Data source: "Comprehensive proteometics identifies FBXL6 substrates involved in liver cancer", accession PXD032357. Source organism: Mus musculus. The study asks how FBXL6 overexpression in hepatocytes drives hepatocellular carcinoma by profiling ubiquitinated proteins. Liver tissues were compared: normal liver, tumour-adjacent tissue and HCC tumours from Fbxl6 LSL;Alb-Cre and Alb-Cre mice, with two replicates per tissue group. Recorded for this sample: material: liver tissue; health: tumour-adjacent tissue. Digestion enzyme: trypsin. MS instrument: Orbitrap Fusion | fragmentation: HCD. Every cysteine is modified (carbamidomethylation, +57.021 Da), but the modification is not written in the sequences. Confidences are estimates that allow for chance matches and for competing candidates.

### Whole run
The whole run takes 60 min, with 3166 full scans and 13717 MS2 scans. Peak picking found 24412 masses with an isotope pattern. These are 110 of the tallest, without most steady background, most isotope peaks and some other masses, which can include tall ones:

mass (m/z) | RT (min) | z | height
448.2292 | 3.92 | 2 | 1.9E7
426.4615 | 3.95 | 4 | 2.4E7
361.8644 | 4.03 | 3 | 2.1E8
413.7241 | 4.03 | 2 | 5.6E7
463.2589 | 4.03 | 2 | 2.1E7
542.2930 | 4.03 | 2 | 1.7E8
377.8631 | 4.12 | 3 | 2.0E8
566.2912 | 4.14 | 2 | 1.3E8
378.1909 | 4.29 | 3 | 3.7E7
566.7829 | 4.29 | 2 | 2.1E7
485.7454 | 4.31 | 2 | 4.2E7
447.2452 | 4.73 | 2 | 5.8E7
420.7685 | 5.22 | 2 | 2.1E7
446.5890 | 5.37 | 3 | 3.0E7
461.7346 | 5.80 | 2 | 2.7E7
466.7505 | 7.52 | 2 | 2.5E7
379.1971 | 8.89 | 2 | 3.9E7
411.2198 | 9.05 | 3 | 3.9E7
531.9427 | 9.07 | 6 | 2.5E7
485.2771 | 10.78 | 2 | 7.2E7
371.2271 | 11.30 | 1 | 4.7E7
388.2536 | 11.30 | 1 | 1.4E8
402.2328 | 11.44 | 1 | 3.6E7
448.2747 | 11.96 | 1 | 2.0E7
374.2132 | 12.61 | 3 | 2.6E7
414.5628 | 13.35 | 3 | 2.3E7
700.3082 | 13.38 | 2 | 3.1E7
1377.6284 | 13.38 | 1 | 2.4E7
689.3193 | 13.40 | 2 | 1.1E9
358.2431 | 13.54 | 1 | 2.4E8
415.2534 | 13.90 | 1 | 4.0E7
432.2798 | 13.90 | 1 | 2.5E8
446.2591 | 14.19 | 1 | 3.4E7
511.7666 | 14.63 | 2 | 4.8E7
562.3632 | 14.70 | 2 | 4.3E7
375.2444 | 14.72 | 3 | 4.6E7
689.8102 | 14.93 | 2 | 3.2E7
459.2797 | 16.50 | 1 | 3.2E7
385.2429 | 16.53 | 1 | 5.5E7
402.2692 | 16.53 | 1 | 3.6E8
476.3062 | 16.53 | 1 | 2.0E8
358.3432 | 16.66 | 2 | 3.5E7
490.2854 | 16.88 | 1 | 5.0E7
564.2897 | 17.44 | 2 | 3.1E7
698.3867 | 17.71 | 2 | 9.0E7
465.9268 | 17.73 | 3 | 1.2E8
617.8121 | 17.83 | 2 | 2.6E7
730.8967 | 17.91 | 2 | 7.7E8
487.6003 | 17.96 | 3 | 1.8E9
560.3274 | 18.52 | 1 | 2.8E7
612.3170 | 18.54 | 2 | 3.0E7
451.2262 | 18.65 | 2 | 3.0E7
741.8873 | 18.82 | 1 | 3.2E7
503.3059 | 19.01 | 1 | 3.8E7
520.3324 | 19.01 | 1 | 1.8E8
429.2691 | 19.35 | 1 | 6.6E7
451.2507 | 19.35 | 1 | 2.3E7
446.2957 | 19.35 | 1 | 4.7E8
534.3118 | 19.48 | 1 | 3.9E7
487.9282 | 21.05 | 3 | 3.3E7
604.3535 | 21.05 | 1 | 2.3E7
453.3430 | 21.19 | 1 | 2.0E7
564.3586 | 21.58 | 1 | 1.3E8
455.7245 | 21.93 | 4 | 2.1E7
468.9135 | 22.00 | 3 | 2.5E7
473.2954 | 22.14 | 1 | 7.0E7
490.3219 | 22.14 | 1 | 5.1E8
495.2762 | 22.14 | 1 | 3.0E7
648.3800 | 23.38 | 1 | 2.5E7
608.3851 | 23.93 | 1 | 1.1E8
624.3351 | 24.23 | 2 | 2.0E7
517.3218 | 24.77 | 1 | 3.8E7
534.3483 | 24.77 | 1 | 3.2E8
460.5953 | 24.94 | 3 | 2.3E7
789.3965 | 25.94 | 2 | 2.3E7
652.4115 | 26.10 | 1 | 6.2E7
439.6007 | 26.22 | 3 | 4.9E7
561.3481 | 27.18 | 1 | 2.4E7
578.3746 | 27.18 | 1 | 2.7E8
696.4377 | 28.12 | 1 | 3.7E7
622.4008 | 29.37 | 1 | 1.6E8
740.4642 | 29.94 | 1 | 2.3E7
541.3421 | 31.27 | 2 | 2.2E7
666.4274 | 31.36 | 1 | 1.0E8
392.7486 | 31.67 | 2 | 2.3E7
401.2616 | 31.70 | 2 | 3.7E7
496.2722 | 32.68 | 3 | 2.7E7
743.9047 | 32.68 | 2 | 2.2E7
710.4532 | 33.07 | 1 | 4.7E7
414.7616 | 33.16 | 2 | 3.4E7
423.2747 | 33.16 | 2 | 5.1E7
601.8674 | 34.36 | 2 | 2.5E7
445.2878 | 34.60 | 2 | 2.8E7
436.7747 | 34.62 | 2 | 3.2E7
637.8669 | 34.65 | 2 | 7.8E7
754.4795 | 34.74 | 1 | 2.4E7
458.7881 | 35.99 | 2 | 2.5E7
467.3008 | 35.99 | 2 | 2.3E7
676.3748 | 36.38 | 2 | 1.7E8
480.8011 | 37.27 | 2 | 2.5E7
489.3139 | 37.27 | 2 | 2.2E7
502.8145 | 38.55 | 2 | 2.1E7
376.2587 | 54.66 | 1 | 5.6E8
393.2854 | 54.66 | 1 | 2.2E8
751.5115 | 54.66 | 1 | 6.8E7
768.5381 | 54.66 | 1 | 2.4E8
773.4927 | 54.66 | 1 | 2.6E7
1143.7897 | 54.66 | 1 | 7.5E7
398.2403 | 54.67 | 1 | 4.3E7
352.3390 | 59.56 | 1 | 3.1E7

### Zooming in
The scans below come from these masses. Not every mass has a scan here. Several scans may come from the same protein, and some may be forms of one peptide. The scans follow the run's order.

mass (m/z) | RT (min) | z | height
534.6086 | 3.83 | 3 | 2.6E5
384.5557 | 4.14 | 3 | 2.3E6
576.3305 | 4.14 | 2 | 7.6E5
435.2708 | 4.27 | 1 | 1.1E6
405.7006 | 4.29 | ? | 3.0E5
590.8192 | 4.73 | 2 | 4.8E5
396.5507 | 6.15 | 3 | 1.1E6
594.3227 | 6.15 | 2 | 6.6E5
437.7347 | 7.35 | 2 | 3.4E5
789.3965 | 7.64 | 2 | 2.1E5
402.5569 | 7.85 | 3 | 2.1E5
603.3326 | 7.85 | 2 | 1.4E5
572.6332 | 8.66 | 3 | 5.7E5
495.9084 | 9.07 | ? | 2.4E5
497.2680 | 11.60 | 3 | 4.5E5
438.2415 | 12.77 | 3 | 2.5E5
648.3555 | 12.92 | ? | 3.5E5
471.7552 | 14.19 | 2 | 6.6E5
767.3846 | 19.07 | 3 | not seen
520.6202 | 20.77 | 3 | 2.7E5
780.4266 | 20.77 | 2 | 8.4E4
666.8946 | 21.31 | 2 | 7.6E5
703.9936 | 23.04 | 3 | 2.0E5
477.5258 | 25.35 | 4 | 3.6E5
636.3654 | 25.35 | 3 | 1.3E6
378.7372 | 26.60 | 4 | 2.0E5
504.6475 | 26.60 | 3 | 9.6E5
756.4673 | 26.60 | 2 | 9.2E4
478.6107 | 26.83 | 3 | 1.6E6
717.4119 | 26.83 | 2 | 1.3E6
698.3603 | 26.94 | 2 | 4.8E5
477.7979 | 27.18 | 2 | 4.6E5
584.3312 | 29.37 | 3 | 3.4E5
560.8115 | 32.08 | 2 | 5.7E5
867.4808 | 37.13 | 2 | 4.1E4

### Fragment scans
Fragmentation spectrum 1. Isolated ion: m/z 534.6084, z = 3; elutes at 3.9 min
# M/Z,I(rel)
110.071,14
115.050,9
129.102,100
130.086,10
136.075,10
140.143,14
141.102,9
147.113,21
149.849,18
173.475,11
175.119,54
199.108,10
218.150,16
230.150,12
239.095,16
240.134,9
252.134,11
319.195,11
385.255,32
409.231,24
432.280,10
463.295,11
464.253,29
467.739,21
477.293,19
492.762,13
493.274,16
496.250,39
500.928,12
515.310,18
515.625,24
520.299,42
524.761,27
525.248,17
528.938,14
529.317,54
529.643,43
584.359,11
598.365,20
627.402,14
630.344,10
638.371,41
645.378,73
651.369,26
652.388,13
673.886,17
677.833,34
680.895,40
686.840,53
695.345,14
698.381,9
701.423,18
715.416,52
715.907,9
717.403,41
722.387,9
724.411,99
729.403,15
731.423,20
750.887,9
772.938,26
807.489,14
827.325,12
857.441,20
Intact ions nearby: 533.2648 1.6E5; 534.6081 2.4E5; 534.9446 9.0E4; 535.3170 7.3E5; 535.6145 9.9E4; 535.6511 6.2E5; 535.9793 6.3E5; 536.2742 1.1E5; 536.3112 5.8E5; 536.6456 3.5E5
Peptide candidates: {"TKEEEKDDK[GG]PIR": "confident"}
Ions assigned: 175.119 y1; 385.255 y3; 857.441 y6; 493.274 y7++; 686.840 y10++; 750.887 y11++; 500.928 y11+++; 230.150 b2; 724.411 y5-H2O; 677.833 y10-H2O++; 528.938 prec-NH3+++

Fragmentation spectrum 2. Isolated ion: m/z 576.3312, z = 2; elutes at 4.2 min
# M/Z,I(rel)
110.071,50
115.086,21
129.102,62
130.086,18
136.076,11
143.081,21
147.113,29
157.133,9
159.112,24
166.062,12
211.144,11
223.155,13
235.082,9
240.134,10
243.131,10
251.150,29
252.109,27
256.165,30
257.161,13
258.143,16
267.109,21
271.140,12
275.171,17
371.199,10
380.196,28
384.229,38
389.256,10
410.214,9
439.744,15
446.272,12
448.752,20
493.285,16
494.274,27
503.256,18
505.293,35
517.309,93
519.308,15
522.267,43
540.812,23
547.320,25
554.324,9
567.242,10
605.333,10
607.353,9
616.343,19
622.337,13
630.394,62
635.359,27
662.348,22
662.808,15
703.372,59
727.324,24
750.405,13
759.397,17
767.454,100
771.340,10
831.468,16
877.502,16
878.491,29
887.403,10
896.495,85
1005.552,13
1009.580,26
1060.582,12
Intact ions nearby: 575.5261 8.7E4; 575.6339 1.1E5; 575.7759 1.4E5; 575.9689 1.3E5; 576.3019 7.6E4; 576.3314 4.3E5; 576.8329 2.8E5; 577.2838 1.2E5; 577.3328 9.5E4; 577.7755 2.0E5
Peptide candidates: {"AAIEHIK[GG]QK": "confident"}
Ions assigned: 147.113 y1; 275.171 y2; 517.309 y3; 630.394 y4; 767.454 y5; 384.229 y5++; 896.495 y6; 448.752 y6++; 1009.580 y7; 505.293 y7++; 540.812 y8++; 143.081 b2; 256.165 b3; 522.267 b5; 1005.552 b8; 129.102 y1-H2O; 130.086 y1-NH3; 257.161 y2-H2O; 258.143 y2-NH3; 878.491 y6-H2O; 439.744 y6-H2O++; 494.274 b8-H2O++; 115.086 a2; 223.155 internal HI-CO; 251.150 internal HI; 267.109 internal EH; 380.196 internal IEH; 493.285 internal HIK[GG]; 110.071 imm. H

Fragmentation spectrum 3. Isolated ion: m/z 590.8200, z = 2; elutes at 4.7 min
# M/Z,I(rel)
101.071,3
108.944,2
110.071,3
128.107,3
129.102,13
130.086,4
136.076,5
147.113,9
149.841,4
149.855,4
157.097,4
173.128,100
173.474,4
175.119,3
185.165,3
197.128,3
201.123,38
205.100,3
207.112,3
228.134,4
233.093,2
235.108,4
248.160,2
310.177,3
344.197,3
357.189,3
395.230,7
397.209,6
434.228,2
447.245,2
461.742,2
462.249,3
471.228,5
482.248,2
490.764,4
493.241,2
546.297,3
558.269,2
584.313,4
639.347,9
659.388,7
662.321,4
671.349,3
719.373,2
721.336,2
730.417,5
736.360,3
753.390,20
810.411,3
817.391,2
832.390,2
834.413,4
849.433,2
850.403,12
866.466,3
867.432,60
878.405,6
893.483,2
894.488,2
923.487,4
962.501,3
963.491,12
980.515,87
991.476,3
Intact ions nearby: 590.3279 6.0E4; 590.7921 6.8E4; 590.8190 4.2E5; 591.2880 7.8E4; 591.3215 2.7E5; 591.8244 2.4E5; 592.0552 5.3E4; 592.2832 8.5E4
Peptide candidates: {"TVINNK[GG]SYK": "confident"}
Ions assigned: 147.113 y1; 310.177 y2; 397.209 y3; 639.347 y4; 753.390 y5; 867.432 y6; 980.515 y7; 490.764 y7++; 201.123 b2; 129.102 y1-H2O; 130.086 y1-NH3; 736.360 y5-NH3; 850.403 y6-NH3; 962.501 y7-H2O; 963.491 y7-NH3; 482.248 y7-NH3++; 173.128 a2; 228.134 internal IN; 357.189 internal NK[GG]; 471.228 internal NNK[GG]; 493.241 internal K[GG]SY; 584.313 internal INNK[GG]; 136.076 imm. Y

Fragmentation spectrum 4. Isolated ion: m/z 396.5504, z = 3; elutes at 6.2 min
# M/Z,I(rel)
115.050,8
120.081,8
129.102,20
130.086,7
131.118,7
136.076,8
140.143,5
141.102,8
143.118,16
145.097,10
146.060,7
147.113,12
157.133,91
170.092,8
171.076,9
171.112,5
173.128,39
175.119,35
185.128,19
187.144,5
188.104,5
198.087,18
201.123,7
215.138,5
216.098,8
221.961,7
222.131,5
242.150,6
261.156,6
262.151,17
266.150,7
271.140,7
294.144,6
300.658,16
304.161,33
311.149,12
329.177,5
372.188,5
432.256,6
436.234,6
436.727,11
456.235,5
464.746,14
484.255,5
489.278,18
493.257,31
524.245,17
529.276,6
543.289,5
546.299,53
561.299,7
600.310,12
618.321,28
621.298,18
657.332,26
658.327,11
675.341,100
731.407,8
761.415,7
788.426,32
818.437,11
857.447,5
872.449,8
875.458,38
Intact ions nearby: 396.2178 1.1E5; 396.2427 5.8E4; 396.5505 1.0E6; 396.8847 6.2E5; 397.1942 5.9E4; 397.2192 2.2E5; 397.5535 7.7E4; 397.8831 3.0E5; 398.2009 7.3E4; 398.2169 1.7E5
Peptide candidates: {"ALQSIEK[GG]ER": "confident"}
Ions assigned: 175.119 y1; 304.161 y2; 546.299 y3; 675.341 y4; 788.426 y5; 875.458 y6; 185.128 b2; 529.276 y3-NH3; 657.332 y4-H2O; 857.447 y6-H2O; 493.257 y7-H2O++; 157.133 a2; 173.128 internal SI-CO; 188.104 internal QS-CO; 198.087 internal QS-H2O; 201.123 internal SI; 216.098 internal QS; 242.150 internal LQ; 372.188 internal EK[GG]

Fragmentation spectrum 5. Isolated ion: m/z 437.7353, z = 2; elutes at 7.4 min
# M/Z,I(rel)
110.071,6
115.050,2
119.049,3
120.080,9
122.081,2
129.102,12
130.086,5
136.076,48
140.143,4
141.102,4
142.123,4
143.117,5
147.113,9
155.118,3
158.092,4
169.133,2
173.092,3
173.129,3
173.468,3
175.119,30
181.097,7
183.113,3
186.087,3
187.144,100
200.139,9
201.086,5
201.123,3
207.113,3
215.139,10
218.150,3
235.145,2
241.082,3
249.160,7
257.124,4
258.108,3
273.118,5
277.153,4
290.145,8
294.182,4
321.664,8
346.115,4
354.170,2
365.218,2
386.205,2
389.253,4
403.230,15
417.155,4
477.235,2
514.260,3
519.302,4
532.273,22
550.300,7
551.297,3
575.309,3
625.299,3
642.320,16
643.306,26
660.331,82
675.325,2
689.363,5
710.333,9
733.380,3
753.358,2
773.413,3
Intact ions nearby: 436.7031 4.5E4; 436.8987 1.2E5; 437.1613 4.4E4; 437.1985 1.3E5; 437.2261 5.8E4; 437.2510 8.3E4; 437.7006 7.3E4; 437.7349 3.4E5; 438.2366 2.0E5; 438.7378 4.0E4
Peptide candidates: {"TIQELDR": "confident"}
Ions assigned: 175.119 y1; 290.145 y2; 403.230 y3; 532.273 y4; 660.331 y5; 773.413 y6; 215.139 b2; 158.092 y1-NH3; 273.118 y2-NH3; 386.205 y3-NH3; 514.260 y4-H2O; 642.320 y5-H2O; 643.306 y5-NH3; 321.664 y5-H2O++; 187.144 a2; 258.108 internal QE

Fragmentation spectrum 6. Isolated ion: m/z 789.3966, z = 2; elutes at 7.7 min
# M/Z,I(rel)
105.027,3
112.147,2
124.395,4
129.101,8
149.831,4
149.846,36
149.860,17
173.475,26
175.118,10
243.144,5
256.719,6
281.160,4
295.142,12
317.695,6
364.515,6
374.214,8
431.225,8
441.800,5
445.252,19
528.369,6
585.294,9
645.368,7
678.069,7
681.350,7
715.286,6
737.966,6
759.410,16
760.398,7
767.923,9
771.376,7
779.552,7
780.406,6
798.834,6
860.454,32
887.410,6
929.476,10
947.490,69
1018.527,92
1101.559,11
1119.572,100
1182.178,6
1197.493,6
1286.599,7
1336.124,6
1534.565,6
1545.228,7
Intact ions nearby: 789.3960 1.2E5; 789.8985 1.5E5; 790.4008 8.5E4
Peptide candidates: {"[Acetyl]-SSK[GG]TASTNSIAQAR": "confident"}
Ions assigned: 175.118 y1; 374.214 y3; 445.252 y4; 645.368 y6; 759.410 y7; 860.454 y8; 947.490 y9; 1018.527 y10; 1119.572 y11; 929.476 y9-H2O; 1101.559 y11-H2O; 431.225 a3

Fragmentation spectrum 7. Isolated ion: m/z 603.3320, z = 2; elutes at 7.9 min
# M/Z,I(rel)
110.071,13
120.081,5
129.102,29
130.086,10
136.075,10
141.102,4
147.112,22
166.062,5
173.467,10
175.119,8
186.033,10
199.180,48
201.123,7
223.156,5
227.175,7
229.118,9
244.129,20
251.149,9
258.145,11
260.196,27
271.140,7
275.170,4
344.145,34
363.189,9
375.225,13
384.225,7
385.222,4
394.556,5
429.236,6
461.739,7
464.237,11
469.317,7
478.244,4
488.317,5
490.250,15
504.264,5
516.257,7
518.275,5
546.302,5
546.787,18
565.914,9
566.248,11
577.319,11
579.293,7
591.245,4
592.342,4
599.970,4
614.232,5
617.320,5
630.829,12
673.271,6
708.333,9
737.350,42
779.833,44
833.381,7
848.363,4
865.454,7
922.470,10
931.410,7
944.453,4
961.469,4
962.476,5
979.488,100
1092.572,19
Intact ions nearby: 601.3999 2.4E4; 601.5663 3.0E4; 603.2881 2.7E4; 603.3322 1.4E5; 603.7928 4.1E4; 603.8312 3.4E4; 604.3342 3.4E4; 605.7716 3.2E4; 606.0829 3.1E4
Peptide candidates: {"IIK[GG]CLTSEK": "confident"}
Ions assigned: 147.112 y1; 363.189 y3; 464.237 y4; 577.319 y5; 737.350 y6; 979.488 y7; 490.250 y7++; 1092.572 y8; 546.787 y8++; 227.175 b2; 469.317 b3; 129.102 y1-H2O; 130.086 y1-NH3; 258.145 y2-H2O; 961.469 y7-H2O; 962.476 y7-NH3; 199.180 a2; 516.257 internal IK[GG]C

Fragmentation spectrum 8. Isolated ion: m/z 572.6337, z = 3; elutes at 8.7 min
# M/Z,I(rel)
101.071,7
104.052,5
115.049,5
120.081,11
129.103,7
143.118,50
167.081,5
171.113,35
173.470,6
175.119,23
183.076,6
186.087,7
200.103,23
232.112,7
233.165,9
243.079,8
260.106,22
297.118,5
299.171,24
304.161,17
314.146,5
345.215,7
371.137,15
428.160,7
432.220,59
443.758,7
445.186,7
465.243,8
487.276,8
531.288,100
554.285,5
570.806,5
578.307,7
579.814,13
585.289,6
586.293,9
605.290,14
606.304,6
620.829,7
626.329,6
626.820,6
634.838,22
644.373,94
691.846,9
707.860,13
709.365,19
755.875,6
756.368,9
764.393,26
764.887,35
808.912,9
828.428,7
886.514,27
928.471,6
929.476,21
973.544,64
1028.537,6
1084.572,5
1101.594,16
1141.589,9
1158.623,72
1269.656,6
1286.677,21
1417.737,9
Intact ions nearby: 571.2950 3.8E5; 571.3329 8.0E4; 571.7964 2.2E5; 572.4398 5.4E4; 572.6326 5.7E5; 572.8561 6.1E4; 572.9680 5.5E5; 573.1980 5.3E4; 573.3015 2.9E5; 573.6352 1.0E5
Peptide candidates: {"VAQMQGQSK[GG]IVQER": "confident"}
Ions assigned: 175.119 y1; 304.161 y2; 432.220 y3; 531.288 y4; 644.373 y5; 886.514 y6; 443.758 y6++; 973.544 y7; 487.276 y7++; 1101.594 y8; 1158.623 y9; 579.814 y9++; 1286.677 y10; 709.365 y11++; 808.912 y13++; 171.113 b2; 299.171 b3; 1084.572 y8-NH3; 1141.589 y9-NH3; 570.806 y9-H2O++; 1269.656 y10-NH3; 634.838 y10-H2O++; 764.393 y12-H2O++; 764.887 y12-NH3++; 143.118 a2; 186.087 internal QG; 200.103 internal AQ; 232.112 internal QM-CO; 260.106 internal QM; 314.146 internal QGQ; 445.186 internal QMQG; 101.071 imm. Q; 104.052 imm. M

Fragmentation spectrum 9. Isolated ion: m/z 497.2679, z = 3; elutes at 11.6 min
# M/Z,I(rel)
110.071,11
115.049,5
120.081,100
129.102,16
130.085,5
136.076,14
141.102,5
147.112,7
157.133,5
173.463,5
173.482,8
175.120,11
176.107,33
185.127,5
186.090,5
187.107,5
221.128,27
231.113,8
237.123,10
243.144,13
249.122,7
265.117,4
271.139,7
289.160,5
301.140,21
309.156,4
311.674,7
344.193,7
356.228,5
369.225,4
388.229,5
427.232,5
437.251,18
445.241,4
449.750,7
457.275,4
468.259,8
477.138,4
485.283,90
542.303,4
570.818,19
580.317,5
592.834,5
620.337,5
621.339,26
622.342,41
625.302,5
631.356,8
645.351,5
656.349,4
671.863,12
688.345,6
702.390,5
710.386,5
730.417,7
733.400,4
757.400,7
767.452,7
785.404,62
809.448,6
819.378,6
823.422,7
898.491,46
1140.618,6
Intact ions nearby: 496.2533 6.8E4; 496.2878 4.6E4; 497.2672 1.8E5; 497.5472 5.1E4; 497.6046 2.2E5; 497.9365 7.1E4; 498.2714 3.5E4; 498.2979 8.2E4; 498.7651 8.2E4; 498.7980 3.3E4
Peptide candidates: {"FTTK[GG]IYHPNVR": "confident"}
Ions assigned: 175.120 y1; 388.229 y3; 485.283 y4; 243.144 y4++; 622.342 y5; 311.674 y5++; 785.404 y6; 898.491 y7; 449.750 y7++; 1140.618 y8; 570.818 y8++; 621.339 y9++; 671.863 y10++; 249.122 b2; 468.259 y4-NH3; 231.113 b2-H2O; 344.193 b5-H2O++; 221.128 a2; 356.228 internal K[GG]I; 427.232 internal TTK[GG]-H2O; 445.241 internal TTK[GG]; 457.275 internal TK[GG]I; 620.337 internal TK[GG]IY; 656.349 internal K[GG]IYH; 110.071 imm. H; 120.081 imm. F; 136.076 imm. Y

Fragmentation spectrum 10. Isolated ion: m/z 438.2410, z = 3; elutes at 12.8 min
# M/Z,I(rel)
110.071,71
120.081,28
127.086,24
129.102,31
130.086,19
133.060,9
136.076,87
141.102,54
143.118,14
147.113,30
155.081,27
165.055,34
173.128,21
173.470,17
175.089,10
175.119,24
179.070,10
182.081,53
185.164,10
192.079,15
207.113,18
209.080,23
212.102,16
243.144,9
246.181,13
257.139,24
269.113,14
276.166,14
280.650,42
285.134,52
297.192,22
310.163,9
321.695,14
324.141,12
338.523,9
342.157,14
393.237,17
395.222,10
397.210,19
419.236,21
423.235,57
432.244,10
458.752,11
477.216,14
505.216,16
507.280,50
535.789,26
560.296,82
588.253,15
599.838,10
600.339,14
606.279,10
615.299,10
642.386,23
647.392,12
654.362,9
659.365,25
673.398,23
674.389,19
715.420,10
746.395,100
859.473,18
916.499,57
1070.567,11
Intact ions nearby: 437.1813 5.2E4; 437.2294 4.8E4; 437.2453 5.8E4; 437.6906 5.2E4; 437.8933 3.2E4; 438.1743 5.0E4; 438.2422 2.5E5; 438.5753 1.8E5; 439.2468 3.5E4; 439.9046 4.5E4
Peptide candidates: {"K[GG]GPGISVHFTR": "confident"}
Ions assigned: 175.119 y1; 276.166 y2; 423.235 y3; 560.296 y4; 280.650 y4++; 659.365 y5; 746.395 y6; 859.473 y7; 916.499 y8; 458.752 y8++; 507.280 y9++; 338.523 y9+++; 1070.567 y10; 535.789 y10++; 654.362 b6; 212.102 internal GPG; 110.071 imm. H; 120.081 imm. F

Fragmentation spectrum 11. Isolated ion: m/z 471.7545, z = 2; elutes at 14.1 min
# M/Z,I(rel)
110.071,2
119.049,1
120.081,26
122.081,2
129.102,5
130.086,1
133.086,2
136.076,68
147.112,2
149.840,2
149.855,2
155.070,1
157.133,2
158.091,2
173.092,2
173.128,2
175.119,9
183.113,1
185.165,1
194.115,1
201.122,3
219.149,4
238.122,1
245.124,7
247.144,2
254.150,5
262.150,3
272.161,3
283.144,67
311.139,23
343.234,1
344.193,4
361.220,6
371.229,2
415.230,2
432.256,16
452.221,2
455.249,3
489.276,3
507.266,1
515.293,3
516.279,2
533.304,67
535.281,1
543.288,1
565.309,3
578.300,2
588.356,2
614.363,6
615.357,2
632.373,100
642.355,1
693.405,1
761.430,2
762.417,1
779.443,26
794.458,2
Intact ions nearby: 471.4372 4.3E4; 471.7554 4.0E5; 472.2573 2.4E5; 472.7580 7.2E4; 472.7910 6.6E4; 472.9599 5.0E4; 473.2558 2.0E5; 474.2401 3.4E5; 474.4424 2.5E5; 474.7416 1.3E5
Peptide candidates: {"YFVTAVSR": "confident"}
Ions assigned: 175.119 y1; 262.150 y2; 361.220 y3; 432.256 y4; 533.304 y5; 632.373 y6; 779.443 y7; 311.139 b2; 158.091 y1-NH3; 245.124 y2-NH3; 344.193 y3-NH3; 415.230 y4-NH3; 515.293 y5-H2O; 516.279 y5-NH3; 614.363 y6-H2O; 761.430 y7-H2O; 762.417 y7-NH3; 283.144 a2; 173.092 internal TA; 173.128 internal VT-CO; 183.113 internal VT-H2O; 201.122 internal VT; 219.149 internal FV-CO; 247.144 internal FV; 254.150 internal VTA-H2O; 272.161 internal VTA; 371.229 internal VTAV; 120.081 imm. F; 136.076 imm. Y

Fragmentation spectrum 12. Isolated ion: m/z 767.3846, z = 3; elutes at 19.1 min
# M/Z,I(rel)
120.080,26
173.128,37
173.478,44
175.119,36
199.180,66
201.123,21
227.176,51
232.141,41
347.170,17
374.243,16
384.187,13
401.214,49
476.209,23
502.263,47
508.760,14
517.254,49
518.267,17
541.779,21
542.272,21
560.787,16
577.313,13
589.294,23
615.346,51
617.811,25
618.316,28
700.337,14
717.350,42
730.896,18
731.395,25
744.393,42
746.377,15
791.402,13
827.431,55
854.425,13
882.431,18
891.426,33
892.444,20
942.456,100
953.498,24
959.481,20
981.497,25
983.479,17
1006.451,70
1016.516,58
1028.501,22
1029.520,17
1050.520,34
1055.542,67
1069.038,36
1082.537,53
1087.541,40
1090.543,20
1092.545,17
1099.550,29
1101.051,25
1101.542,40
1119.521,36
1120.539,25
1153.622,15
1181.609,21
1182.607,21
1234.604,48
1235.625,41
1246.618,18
Peptide candidates: {"VTCRPPK[GG]EVIDM[Oxidation]ELTPER": "confident"}
Ions assigned: 175.119 y1; 401.214 y3; 502.263 y4; 615.346 y5; 744.393 y6; 891.426 y7; 1006.451 y8; 1119.521 y9; 892.444 y14++; 1050.520 y16++; 1101.051 y17++; 201.123 b2; 517.254 b4; 953.498 b7; 1082.537 b8; 541.779 b8++; 1181.609 b9; 384.187 y3-NH3; 827.431 y7-CH4SO; 942.456 y8-CH4SO; 1055.542 y9-CH4SO; 1101.542 y9-H2O; 1069.038 y17-CH4SO++; 173.128 a2; 1153.622 a9; 1182.607 b9 iso1

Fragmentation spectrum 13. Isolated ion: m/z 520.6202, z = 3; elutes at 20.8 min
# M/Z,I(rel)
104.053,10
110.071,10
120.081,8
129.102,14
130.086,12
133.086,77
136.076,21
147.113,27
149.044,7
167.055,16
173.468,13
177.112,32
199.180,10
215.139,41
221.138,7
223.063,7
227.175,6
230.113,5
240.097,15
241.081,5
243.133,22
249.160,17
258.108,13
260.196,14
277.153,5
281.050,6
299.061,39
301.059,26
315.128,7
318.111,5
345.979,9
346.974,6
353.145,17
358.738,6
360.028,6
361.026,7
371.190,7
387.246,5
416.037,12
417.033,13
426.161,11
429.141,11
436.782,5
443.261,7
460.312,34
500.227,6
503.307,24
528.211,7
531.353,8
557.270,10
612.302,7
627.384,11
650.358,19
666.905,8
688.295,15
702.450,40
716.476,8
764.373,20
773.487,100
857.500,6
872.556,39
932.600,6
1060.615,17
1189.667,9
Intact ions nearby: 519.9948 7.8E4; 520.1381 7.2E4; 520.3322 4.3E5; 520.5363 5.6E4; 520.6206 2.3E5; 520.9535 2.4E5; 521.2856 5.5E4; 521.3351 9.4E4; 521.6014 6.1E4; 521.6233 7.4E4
Peptide candidates: {"LEQEGMVAK[GG]SLIK": "confident"}
Ions assigned: 147.113 y1; 260.196 y2; 460.312 y4; 702.450 y5; 773.487 y6; 387.246 y6++; 872.556 y7; 436.782 y7++; 1060.615 y9; 1189.667 y10; 243.133 b2; 371.190 b3; 688.295 b6; 129.102 y1-H2O; 130.086 y1-NH3; 650.358 y11-H2O++; 215.139 a2; 199.180 internal LI-CO; 227.175 internal LI; 230.113 internal EQ-CO; 240.097 internal EQ-H2O; 258.108 internal EQ; 315.128 internal QEG; 318.111 internal EGM; 443.261 internal K[GG]SL; 104.053 imm. M

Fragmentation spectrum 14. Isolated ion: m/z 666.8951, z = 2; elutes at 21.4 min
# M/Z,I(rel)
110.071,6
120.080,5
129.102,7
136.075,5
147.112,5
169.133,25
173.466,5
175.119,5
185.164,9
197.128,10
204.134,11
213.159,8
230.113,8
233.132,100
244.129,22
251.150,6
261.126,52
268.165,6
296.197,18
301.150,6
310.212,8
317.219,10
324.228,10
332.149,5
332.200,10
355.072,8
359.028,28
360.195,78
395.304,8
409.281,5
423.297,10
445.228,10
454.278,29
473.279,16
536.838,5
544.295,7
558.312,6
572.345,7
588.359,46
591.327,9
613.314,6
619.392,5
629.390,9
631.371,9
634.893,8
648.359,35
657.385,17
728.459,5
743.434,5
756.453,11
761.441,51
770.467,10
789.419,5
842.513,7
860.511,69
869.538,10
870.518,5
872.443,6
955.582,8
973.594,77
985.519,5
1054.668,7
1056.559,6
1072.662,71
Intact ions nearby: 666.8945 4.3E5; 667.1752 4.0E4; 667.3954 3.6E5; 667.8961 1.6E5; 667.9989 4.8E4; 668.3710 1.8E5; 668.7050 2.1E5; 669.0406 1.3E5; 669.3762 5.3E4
Peptide candidates: not identified

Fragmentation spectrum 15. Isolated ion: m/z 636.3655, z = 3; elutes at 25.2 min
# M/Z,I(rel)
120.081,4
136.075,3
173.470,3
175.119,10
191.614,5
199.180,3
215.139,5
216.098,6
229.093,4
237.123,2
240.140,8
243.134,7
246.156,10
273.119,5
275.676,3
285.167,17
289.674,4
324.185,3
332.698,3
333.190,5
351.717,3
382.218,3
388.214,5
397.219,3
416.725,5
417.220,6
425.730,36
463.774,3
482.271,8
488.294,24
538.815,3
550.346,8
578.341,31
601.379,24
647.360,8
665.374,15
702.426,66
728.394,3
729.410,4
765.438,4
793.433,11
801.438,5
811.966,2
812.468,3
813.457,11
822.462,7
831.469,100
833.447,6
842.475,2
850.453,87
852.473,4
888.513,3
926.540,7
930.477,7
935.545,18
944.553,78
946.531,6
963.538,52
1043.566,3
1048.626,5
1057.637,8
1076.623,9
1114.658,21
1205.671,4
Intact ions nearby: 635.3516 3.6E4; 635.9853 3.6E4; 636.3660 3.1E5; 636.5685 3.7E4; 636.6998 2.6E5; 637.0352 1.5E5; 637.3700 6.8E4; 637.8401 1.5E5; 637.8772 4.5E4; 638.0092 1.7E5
Peptide candidates: {"RQPPVSQGLLETLK[GG]AR": "confident"}
Ions assigned: 175.119 y1; 246.156 y2; 488.294 y3; 601.379 y4; 702.426 y5; 351.717 y5++; 831.469 y6; 944.553 y7; 1057.637 y8; 1114.658 y9; 811.966 y14++; 285.167 b2; 382.218 b3; 191.614 b3++; 240.140 b4++; 578.341 b5; 289.674 b5++; 665.374 b6; 333.190 b6++; 793.433 b7; 397.219 b7++; 850.453 b8; 425.730 b8++; 963.538 b9; 482.271 b9++; 1076.623 b10; 538.815 b10++; 1205.671 b11; 813.457 y6-H2O; 926.540 y7-H2O; 463.774 y7-H2O++; 647.360 b6-H2O; 324.185 b6-H2O++; 388.214 b7-H2O++; 416.725 b8-H2O++; 417.220 b8-NH3++; 822.462 b14-H2O++; 550.346 a5; 765.438 a7; 935.545 a9; 1048.626 a10; 215.139 internal TL; 216.098 internal SQ; 243.134 internal LE; 273.119 internal SQG; 812.468 y14++ iso1

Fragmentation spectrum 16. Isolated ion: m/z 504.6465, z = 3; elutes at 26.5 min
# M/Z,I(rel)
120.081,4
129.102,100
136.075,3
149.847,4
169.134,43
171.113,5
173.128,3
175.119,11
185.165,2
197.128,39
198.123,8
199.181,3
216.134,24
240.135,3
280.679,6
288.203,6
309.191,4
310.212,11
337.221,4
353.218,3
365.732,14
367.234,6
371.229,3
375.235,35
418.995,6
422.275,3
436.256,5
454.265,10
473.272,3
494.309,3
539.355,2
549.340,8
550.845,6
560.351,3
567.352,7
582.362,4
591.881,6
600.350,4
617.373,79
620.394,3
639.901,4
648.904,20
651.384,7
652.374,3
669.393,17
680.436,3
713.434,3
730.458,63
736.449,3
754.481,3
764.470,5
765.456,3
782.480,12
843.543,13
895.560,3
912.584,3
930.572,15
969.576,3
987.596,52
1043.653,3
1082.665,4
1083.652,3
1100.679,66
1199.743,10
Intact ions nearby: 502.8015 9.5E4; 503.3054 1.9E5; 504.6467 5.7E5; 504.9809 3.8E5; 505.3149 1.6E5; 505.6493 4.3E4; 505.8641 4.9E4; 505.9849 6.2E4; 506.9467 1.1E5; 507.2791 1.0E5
Peptide candidates: {"SKPVLGSIIK[GG]SLR": "probable"}
Ions assigned: 175.119 y1; 288.203 y2; 375.235 y3; 617.373 y4; 309.191 y4++; 730.458 y5; 365.732 y5++; 843.543 y6; 422.275 y6++; 930.572 y7; 987.596 y8; 1100.679 y9; 550.845 y9++; 1199.743 y10; 648.904 y11++; 216.134 b2; 582.362 b6; 669.393 b7; 782.480 b8; 895.560 b9; 600.350 y4-NH3; 713.434 y5-NH3; 969.576 y8-H2O; 1082.665 y9-H2O; 1083.652 y9-NH3; 639.901 y11-H2O++; 198.123 b2-H2O; 651.384 b7-H2O; 764.470 b8-H2O; 765.456 b8-NH3; 560.351 b10-H2O++; 754.481 a8; 169.134 internal PV-CO; 171.113 internal LG; 197.128 internal PV; 310.212 internal PVL; 367.234 internal PVLG; 371.229 internal LGSI; 454.265 internal PVLGS; 567.352 internal PVLGSI

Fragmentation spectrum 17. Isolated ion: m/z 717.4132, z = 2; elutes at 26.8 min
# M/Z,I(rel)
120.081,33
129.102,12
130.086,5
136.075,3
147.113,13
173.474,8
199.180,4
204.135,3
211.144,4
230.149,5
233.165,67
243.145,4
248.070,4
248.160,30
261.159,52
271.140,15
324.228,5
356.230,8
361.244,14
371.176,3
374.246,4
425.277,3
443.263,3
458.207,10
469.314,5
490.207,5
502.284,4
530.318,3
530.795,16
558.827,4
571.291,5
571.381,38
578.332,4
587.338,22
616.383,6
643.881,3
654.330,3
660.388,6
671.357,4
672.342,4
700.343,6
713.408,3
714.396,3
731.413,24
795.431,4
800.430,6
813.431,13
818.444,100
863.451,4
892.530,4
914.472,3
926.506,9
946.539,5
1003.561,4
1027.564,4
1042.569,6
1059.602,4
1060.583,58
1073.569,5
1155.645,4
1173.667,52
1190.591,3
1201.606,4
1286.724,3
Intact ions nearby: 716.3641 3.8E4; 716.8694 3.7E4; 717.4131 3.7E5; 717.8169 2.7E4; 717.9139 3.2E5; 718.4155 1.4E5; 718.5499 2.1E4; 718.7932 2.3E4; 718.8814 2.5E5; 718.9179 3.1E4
Peptide candidates: {"FLLK[GG]SCPLLTK": "confident"}
Ions assigned: 147.113 y1; 248.160 y2; 361.244 y3; 571.381 y5; 731.413 y6; 818.444 y7; 1060.583 y8; 530.795 y8++; 1173.667 y9; 587.338 y9++; 643.881 y10++; 261.159 b2; 374.246 b3; 616.383 b4; 863.451 b6; 129.102 y1-H2O; 130.086 y1-NH3; 230.149 y2-H2O; 713.408 y6-H2O; 800.430 y7-H2O; 1042.569 y8-H2O; 578.332 y9-H2O++; 356.230 b3-H2O; 233.165 a2; 211.144 internal PL; 248.070 internal SC; 324.228 internal PLL; 371.176 internal CPL; 425.277 internal PLLT; 443.263 internal LK[GG]S; 458.207 internal SCPL; 469.314 internal LLK[GG]; 490.207 internal K[GG]SC; 120.081 imm. F

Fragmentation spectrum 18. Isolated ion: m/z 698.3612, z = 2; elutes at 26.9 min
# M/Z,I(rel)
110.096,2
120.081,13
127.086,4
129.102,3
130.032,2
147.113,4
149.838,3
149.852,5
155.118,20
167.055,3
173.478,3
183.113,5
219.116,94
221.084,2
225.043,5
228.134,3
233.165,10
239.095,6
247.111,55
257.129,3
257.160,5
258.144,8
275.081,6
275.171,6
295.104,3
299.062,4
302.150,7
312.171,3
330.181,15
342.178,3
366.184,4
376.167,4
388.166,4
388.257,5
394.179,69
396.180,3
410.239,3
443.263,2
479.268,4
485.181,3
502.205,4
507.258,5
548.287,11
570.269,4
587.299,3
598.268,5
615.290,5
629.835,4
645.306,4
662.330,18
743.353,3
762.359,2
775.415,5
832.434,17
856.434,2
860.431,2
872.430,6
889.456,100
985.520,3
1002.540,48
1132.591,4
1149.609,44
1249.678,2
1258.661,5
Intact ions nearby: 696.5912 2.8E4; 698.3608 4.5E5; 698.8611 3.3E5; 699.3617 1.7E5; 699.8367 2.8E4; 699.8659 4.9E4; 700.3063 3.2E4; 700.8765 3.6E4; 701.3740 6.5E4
Peptide candidates: {"M[Oxidation]VFIGGINCLQK": "confident"}
Ions assigned: 147.113 y1; 275.171 y2; 388.257 y3; 548.287 y4; 662.330 y5; 775.415 y6; 832.434 y7; 889.456 y8; 1002.540 y9; 1149.609 y10; 247.111 b2; 394.179 b3; 507.258 b4; 129.102 y1-H2O; 257.160 y2-H2O; 258.144 y2-NH3; 645.306 y5-NH3; 872.430 y8-NH3; 985.520 y9-NH3; 1132.591 y10-NH3; 183.113 b2-CH4SO; 330.181 b3-CH4SO; 376.167 b3-H2O; 443.263 b4-CH4SO; 219.116 a2; 366.184 a3; 479.268 a4; 228.134 internal IN; 275.081 internal NC; 342.178 internal GGIN; 388.166 internal INC; 120.081 imm. F

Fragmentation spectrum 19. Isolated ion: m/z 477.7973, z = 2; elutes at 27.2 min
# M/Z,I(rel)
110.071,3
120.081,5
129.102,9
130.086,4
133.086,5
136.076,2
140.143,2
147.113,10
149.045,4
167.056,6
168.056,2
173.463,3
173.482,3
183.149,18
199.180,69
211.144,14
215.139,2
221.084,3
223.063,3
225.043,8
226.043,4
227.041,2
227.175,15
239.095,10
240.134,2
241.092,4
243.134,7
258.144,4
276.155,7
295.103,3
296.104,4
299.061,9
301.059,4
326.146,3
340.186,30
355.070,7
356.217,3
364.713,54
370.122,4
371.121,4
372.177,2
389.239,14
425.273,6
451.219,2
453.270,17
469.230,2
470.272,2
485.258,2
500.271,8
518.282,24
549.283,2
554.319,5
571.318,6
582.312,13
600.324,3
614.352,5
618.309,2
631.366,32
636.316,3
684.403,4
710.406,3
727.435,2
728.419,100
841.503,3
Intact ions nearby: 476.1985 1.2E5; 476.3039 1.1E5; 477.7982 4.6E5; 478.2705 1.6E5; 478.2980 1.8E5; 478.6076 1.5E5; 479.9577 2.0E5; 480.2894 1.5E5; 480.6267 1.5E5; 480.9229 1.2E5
Peptide candidates: {"LLPLELEK": "confident"}
Ions assigned: 147.113 y1; 276.155 y2; 389.239 y3; 518.282 y4; 631.366 y5; 728.419 y6; 364.713 y6++; 841.503 y7; 227.175 b2; 129.102 y1-H2O; 130.086 y1-NH3; 258.144 y2-H2O; 500.271 y4-H2O; 710.406 y6-H2O; 199.180 a2; 183.149 internal LP-CO; 211.144 internal LP; 215.139 internal LE-CO; 243.134 internal LE; 340.186 internal PLE; 356.217 internal LEL; 372.177 internal ELE; 453.270 internal LPLE; 485.258 internal LELE; 582.312 internal PLELE

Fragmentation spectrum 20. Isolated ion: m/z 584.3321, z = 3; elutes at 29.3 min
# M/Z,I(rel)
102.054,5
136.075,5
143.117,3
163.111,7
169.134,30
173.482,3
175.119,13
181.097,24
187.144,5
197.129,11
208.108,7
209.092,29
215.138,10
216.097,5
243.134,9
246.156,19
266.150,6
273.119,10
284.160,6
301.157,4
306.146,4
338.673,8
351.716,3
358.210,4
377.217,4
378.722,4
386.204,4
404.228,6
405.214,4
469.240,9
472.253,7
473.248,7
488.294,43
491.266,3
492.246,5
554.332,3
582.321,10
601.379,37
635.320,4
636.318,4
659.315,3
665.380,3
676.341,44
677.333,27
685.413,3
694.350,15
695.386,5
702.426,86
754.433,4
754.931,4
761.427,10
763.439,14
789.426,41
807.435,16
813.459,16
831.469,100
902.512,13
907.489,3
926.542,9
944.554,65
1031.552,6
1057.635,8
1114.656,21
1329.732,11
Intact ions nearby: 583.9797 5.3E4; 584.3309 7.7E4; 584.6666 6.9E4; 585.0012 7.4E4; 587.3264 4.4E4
Compared with scan 15, this peptide measures about 156.10 Da lighter. Shared peaks include scan 15's y3, y4, y5, y5++, y6, y7, y8 and y9. Moved by the same mass: scan 15's b8 to 694.350 (b7 here), b9 to 807.435 (b8 here).
Peptide candidates: {"QPPVSQGLLETLK[GG]AR": "confident"}
Ions assigned: 175.119 y1; 246.156 y2; 488.294 y3; 601.379 y4; 702.426 y5; 351.716 y5++; 831.469 y6; 944.554 y7; 1057.635 y8; 1114.656 y9; 665.380 y11++; 763.439 y13++; 694.350 b7; 807.435 b8; 813.459 y6-H2O; 926.542 y7-H2O; 754.433 y13-H2O++; 754.931 y13-NH3++; 208.108 b2-H2O; 209.092 b2-NH3; 306.146 b3-NH3; 404.228 b4-H2O; 405.214 b4-NH3; 491.266 b5-H2O; 492.246 b5-NH3; 676.341 b7-H2O; 789.426 b8-H2O; 902.512 b9-H2O; 1031.552 b10-H2O; 169.134 internal PV-CO; 187.144 internal TL-CO; 197.129 internal PV; 215.138 internal TL; 216.097 internal SQ; 243.134 internal LE; 266.150 internal PVS-H2O; 273.119 internal SQG; 284.160 internal PVS; 386.204 internal SQGL; 469.240 internal PVSQG; 582.321 internal PVSQGL; 102.054 imm. E

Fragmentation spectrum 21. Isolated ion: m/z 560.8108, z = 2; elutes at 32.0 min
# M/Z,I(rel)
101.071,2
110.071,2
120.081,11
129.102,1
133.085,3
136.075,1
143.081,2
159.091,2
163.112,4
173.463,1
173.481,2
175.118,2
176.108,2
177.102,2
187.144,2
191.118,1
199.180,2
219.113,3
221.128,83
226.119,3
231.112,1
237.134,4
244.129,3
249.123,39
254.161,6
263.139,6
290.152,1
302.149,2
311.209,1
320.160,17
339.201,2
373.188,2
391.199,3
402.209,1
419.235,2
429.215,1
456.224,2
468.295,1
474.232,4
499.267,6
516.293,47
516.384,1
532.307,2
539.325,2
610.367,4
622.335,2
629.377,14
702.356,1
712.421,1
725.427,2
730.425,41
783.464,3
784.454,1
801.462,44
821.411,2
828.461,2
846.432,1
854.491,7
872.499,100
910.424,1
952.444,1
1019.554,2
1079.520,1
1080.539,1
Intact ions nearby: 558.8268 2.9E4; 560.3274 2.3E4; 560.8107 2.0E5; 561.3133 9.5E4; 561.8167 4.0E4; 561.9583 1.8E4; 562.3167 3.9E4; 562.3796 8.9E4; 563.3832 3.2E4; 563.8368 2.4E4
Peptide candidates: {"TFAATIPRPF": "confident"}
Ions assigned: 263.139 y2; 419.235 y3; 516.293 y4; 629.377 y5; 730.425 y6; 801.462 y7; 872.499 y8; 249.123 b2; 320.160 b3; 391.199 b4; 402.209 y3-NH3; 499.267 y4-NH3; 854.491 y8-H2O; 231.112 b2-H2O; 302.149 b3-H2O; 373.188 b4-H2O; 474.232 b5-H2O; 221.128 a2; 143.081 internal AA; 191.118 internal FA-CO; 219.113 internal FA; 226.119 internal AAT-H2O; 244.129 internal AAT; 254.161 internal PR; 290.152 internal FAA; 468.295 internal TIPR; 120.081 imm. F

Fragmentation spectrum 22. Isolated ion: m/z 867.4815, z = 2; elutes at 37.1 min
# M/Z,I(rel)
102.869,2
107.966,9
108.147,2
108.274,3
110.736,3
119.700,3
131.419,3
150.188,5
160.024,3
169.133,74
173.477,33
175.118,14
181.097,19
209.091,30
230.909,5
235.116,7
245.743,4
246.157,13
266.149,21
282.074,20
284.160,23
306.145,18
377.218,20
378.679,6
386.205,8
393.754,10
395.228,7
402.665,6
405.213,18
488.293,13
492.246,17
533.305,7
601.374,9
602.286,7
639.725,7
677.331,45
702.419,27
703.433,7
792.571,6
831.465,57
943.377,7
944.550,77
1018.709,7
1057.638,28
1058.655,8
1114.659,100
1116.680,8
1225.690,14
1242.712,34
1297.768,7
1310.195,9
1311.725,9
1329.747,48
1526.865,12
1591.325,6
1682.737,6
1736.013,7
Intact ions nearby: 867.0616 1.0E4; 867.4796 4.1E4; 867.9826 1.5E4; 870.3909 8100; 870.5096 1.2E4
Relative to scan 20, this peptide measures about 17.03 Da lighter. Shared peaks include scan 20's y2, y3, y4, y5, y6, y7, y8 and y9. Shifted by that mass: that scan's b7 to 677.331.
Peptide candidates: {"[Gln->pyro-Glu]-QPPVSQGLLETLK[GG]AR": "confident"}
Ions assigned: 175.118 y1; 246.157 y2; 488.293 y3; 601.374 y4; 702.419 y5; 831.465 y6; 944.550 y7; 1057.638 y8; 1114.659 y9; 1242.712 y10; 1329.747 y11; 209.091 b2; 306.145 b3; 405.213 b4; 492.246 b5; 677.331 b7; 1225.690 y10-NH3; 1311.725 y11-H2O; 602.286 b6-H2O; 181.097 a2; 377.218 a4; 266.149 internal PVS-H2O; 284.160 internal PVS; 386.205 internal SQGL

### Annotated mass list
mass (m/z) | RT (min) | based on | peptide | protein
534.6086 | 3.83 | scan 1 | TKEEEKDDK[GG]PIR | Psmc2
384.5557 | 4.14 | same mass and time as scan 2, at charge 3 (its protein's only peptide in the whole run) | AAIEHIK[GG]QK | Apoc1 (rests on one peptide)
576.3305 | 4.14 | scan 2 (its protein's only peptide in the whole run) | AAIEHIK[GG]QK | Apoc1 (rests on one peptide)
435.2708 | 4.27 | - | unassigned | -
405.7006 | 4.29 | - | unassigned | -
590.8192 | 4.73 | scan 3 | TVINNK[GG]SYK | Ugt1a1 (or a close relative)
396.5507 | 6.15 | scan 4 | ALQSIEK[GG]ER | Tmem205
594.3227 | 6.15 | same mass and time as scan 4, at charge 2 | ALQSIEK[GG]ER | Tmem205
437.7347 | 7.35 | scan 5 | TIQELDR | Pah
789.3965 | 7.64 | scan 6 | [Acetyl]-SSK[GG]TASTNSIAQAR | Gng12
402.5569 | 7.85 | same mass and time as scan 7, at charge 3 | IIK[GG]CLTSEK | Cyp7b1
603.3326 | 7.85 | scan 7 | IIK[GG]CLTSEK | Cyp7b1
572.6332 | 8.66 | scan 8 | VAQMQGQSK[GG]IVQER | Cyp7b1
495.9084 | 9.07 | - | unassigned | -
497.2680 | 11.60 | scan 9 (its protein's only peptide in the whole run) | FTTK[GG]IYHPNVR | Ube2l6 (rests on one peptide)
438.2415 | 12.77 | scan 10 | K[GG]GPGISVHFTR | Cyp7b1
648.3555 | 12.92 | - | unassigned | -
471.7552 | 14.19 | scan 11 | YFVTAVSR | H2-K1 (or a close relative)
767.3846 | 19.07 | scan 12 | VTCRPPK[GG]EVIDM[Oxidation]ELTPER | Rnf213
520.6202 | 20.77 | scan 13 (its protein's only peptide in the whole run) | LEQEGMVAK[GG]SLIK | Parp4 (rests on one peptide)
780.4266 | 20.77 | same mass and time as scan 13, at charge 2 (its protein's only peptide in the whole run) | LEQEGMVAK[GG]SLIK | Parp4 (rests on one peptide)
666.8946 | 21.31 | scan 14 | unassigned | -
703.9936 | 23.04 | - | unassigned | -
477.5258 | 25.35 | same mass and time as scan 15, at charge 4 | RQPPVSQGLLETLK[GG]AR | Slc26a1
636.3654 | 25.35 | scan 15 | RQPPVSQGLLETLK[GG]AR | Slc26a1
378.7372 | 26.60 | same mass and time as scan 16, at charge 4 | SKPVLGSIIK[GG]SLR | Pah
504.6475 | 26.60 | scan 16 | SKPVLGSIIK[GG]SLR | Pah
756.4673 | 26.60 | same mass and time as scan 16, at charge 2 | SKPVLGSIIK[GG]SLR | Pah
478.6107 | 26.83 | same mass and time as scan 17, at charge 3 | FLLK[GG]SCPLLTK | Abhd2
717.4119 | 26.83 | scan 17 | FLLK[GG]SCPLLTK | Abhd2
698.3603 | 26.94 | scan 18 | M[Oxidation]VFIGGINCLQK | Ugt1a1 (or a close relative)
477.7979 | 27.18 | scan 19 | LLPLELEK | Pah
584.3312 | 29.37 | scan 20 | QPPVSQGLLETLK[GG]AR | Slc26a1
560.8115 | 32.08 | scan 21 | TFAATIPRPF | Pah
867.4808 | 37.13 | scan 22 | [Gln->pyro-Glu]-QPPVSQGLLETLK[GG]AR | Slc26a1

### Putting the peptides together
- Scans 3 and 18: 2 peptides of UDP-glucuronosyltransferase 1A1 (Ugt1a1, Q63886). These scans cover residues 274-285 and 431-439 of its 535 residues. Each could also come from a close relative.
- Scans 5, 16, 19 and 21: 4 peptides of Phenylalanine-4-hydroxylase (Pah, P16331). These scans cover residues 87-99, 124-130, 364-371 and 401-410 of its 453 residues.
- Scans 7, 8 and 10: 3 peptides of Cytochrome P450 7B1 (Cyp7b1, Q60991). These scans cover residues 243-265 and 331-341 of its 507 residues.
- Scans 15, 20 and 22: 2 peptides of Sulfate anion transporter 1 (Slc26a1, P58735). These scans cover residues 19-34 of its 704 residues.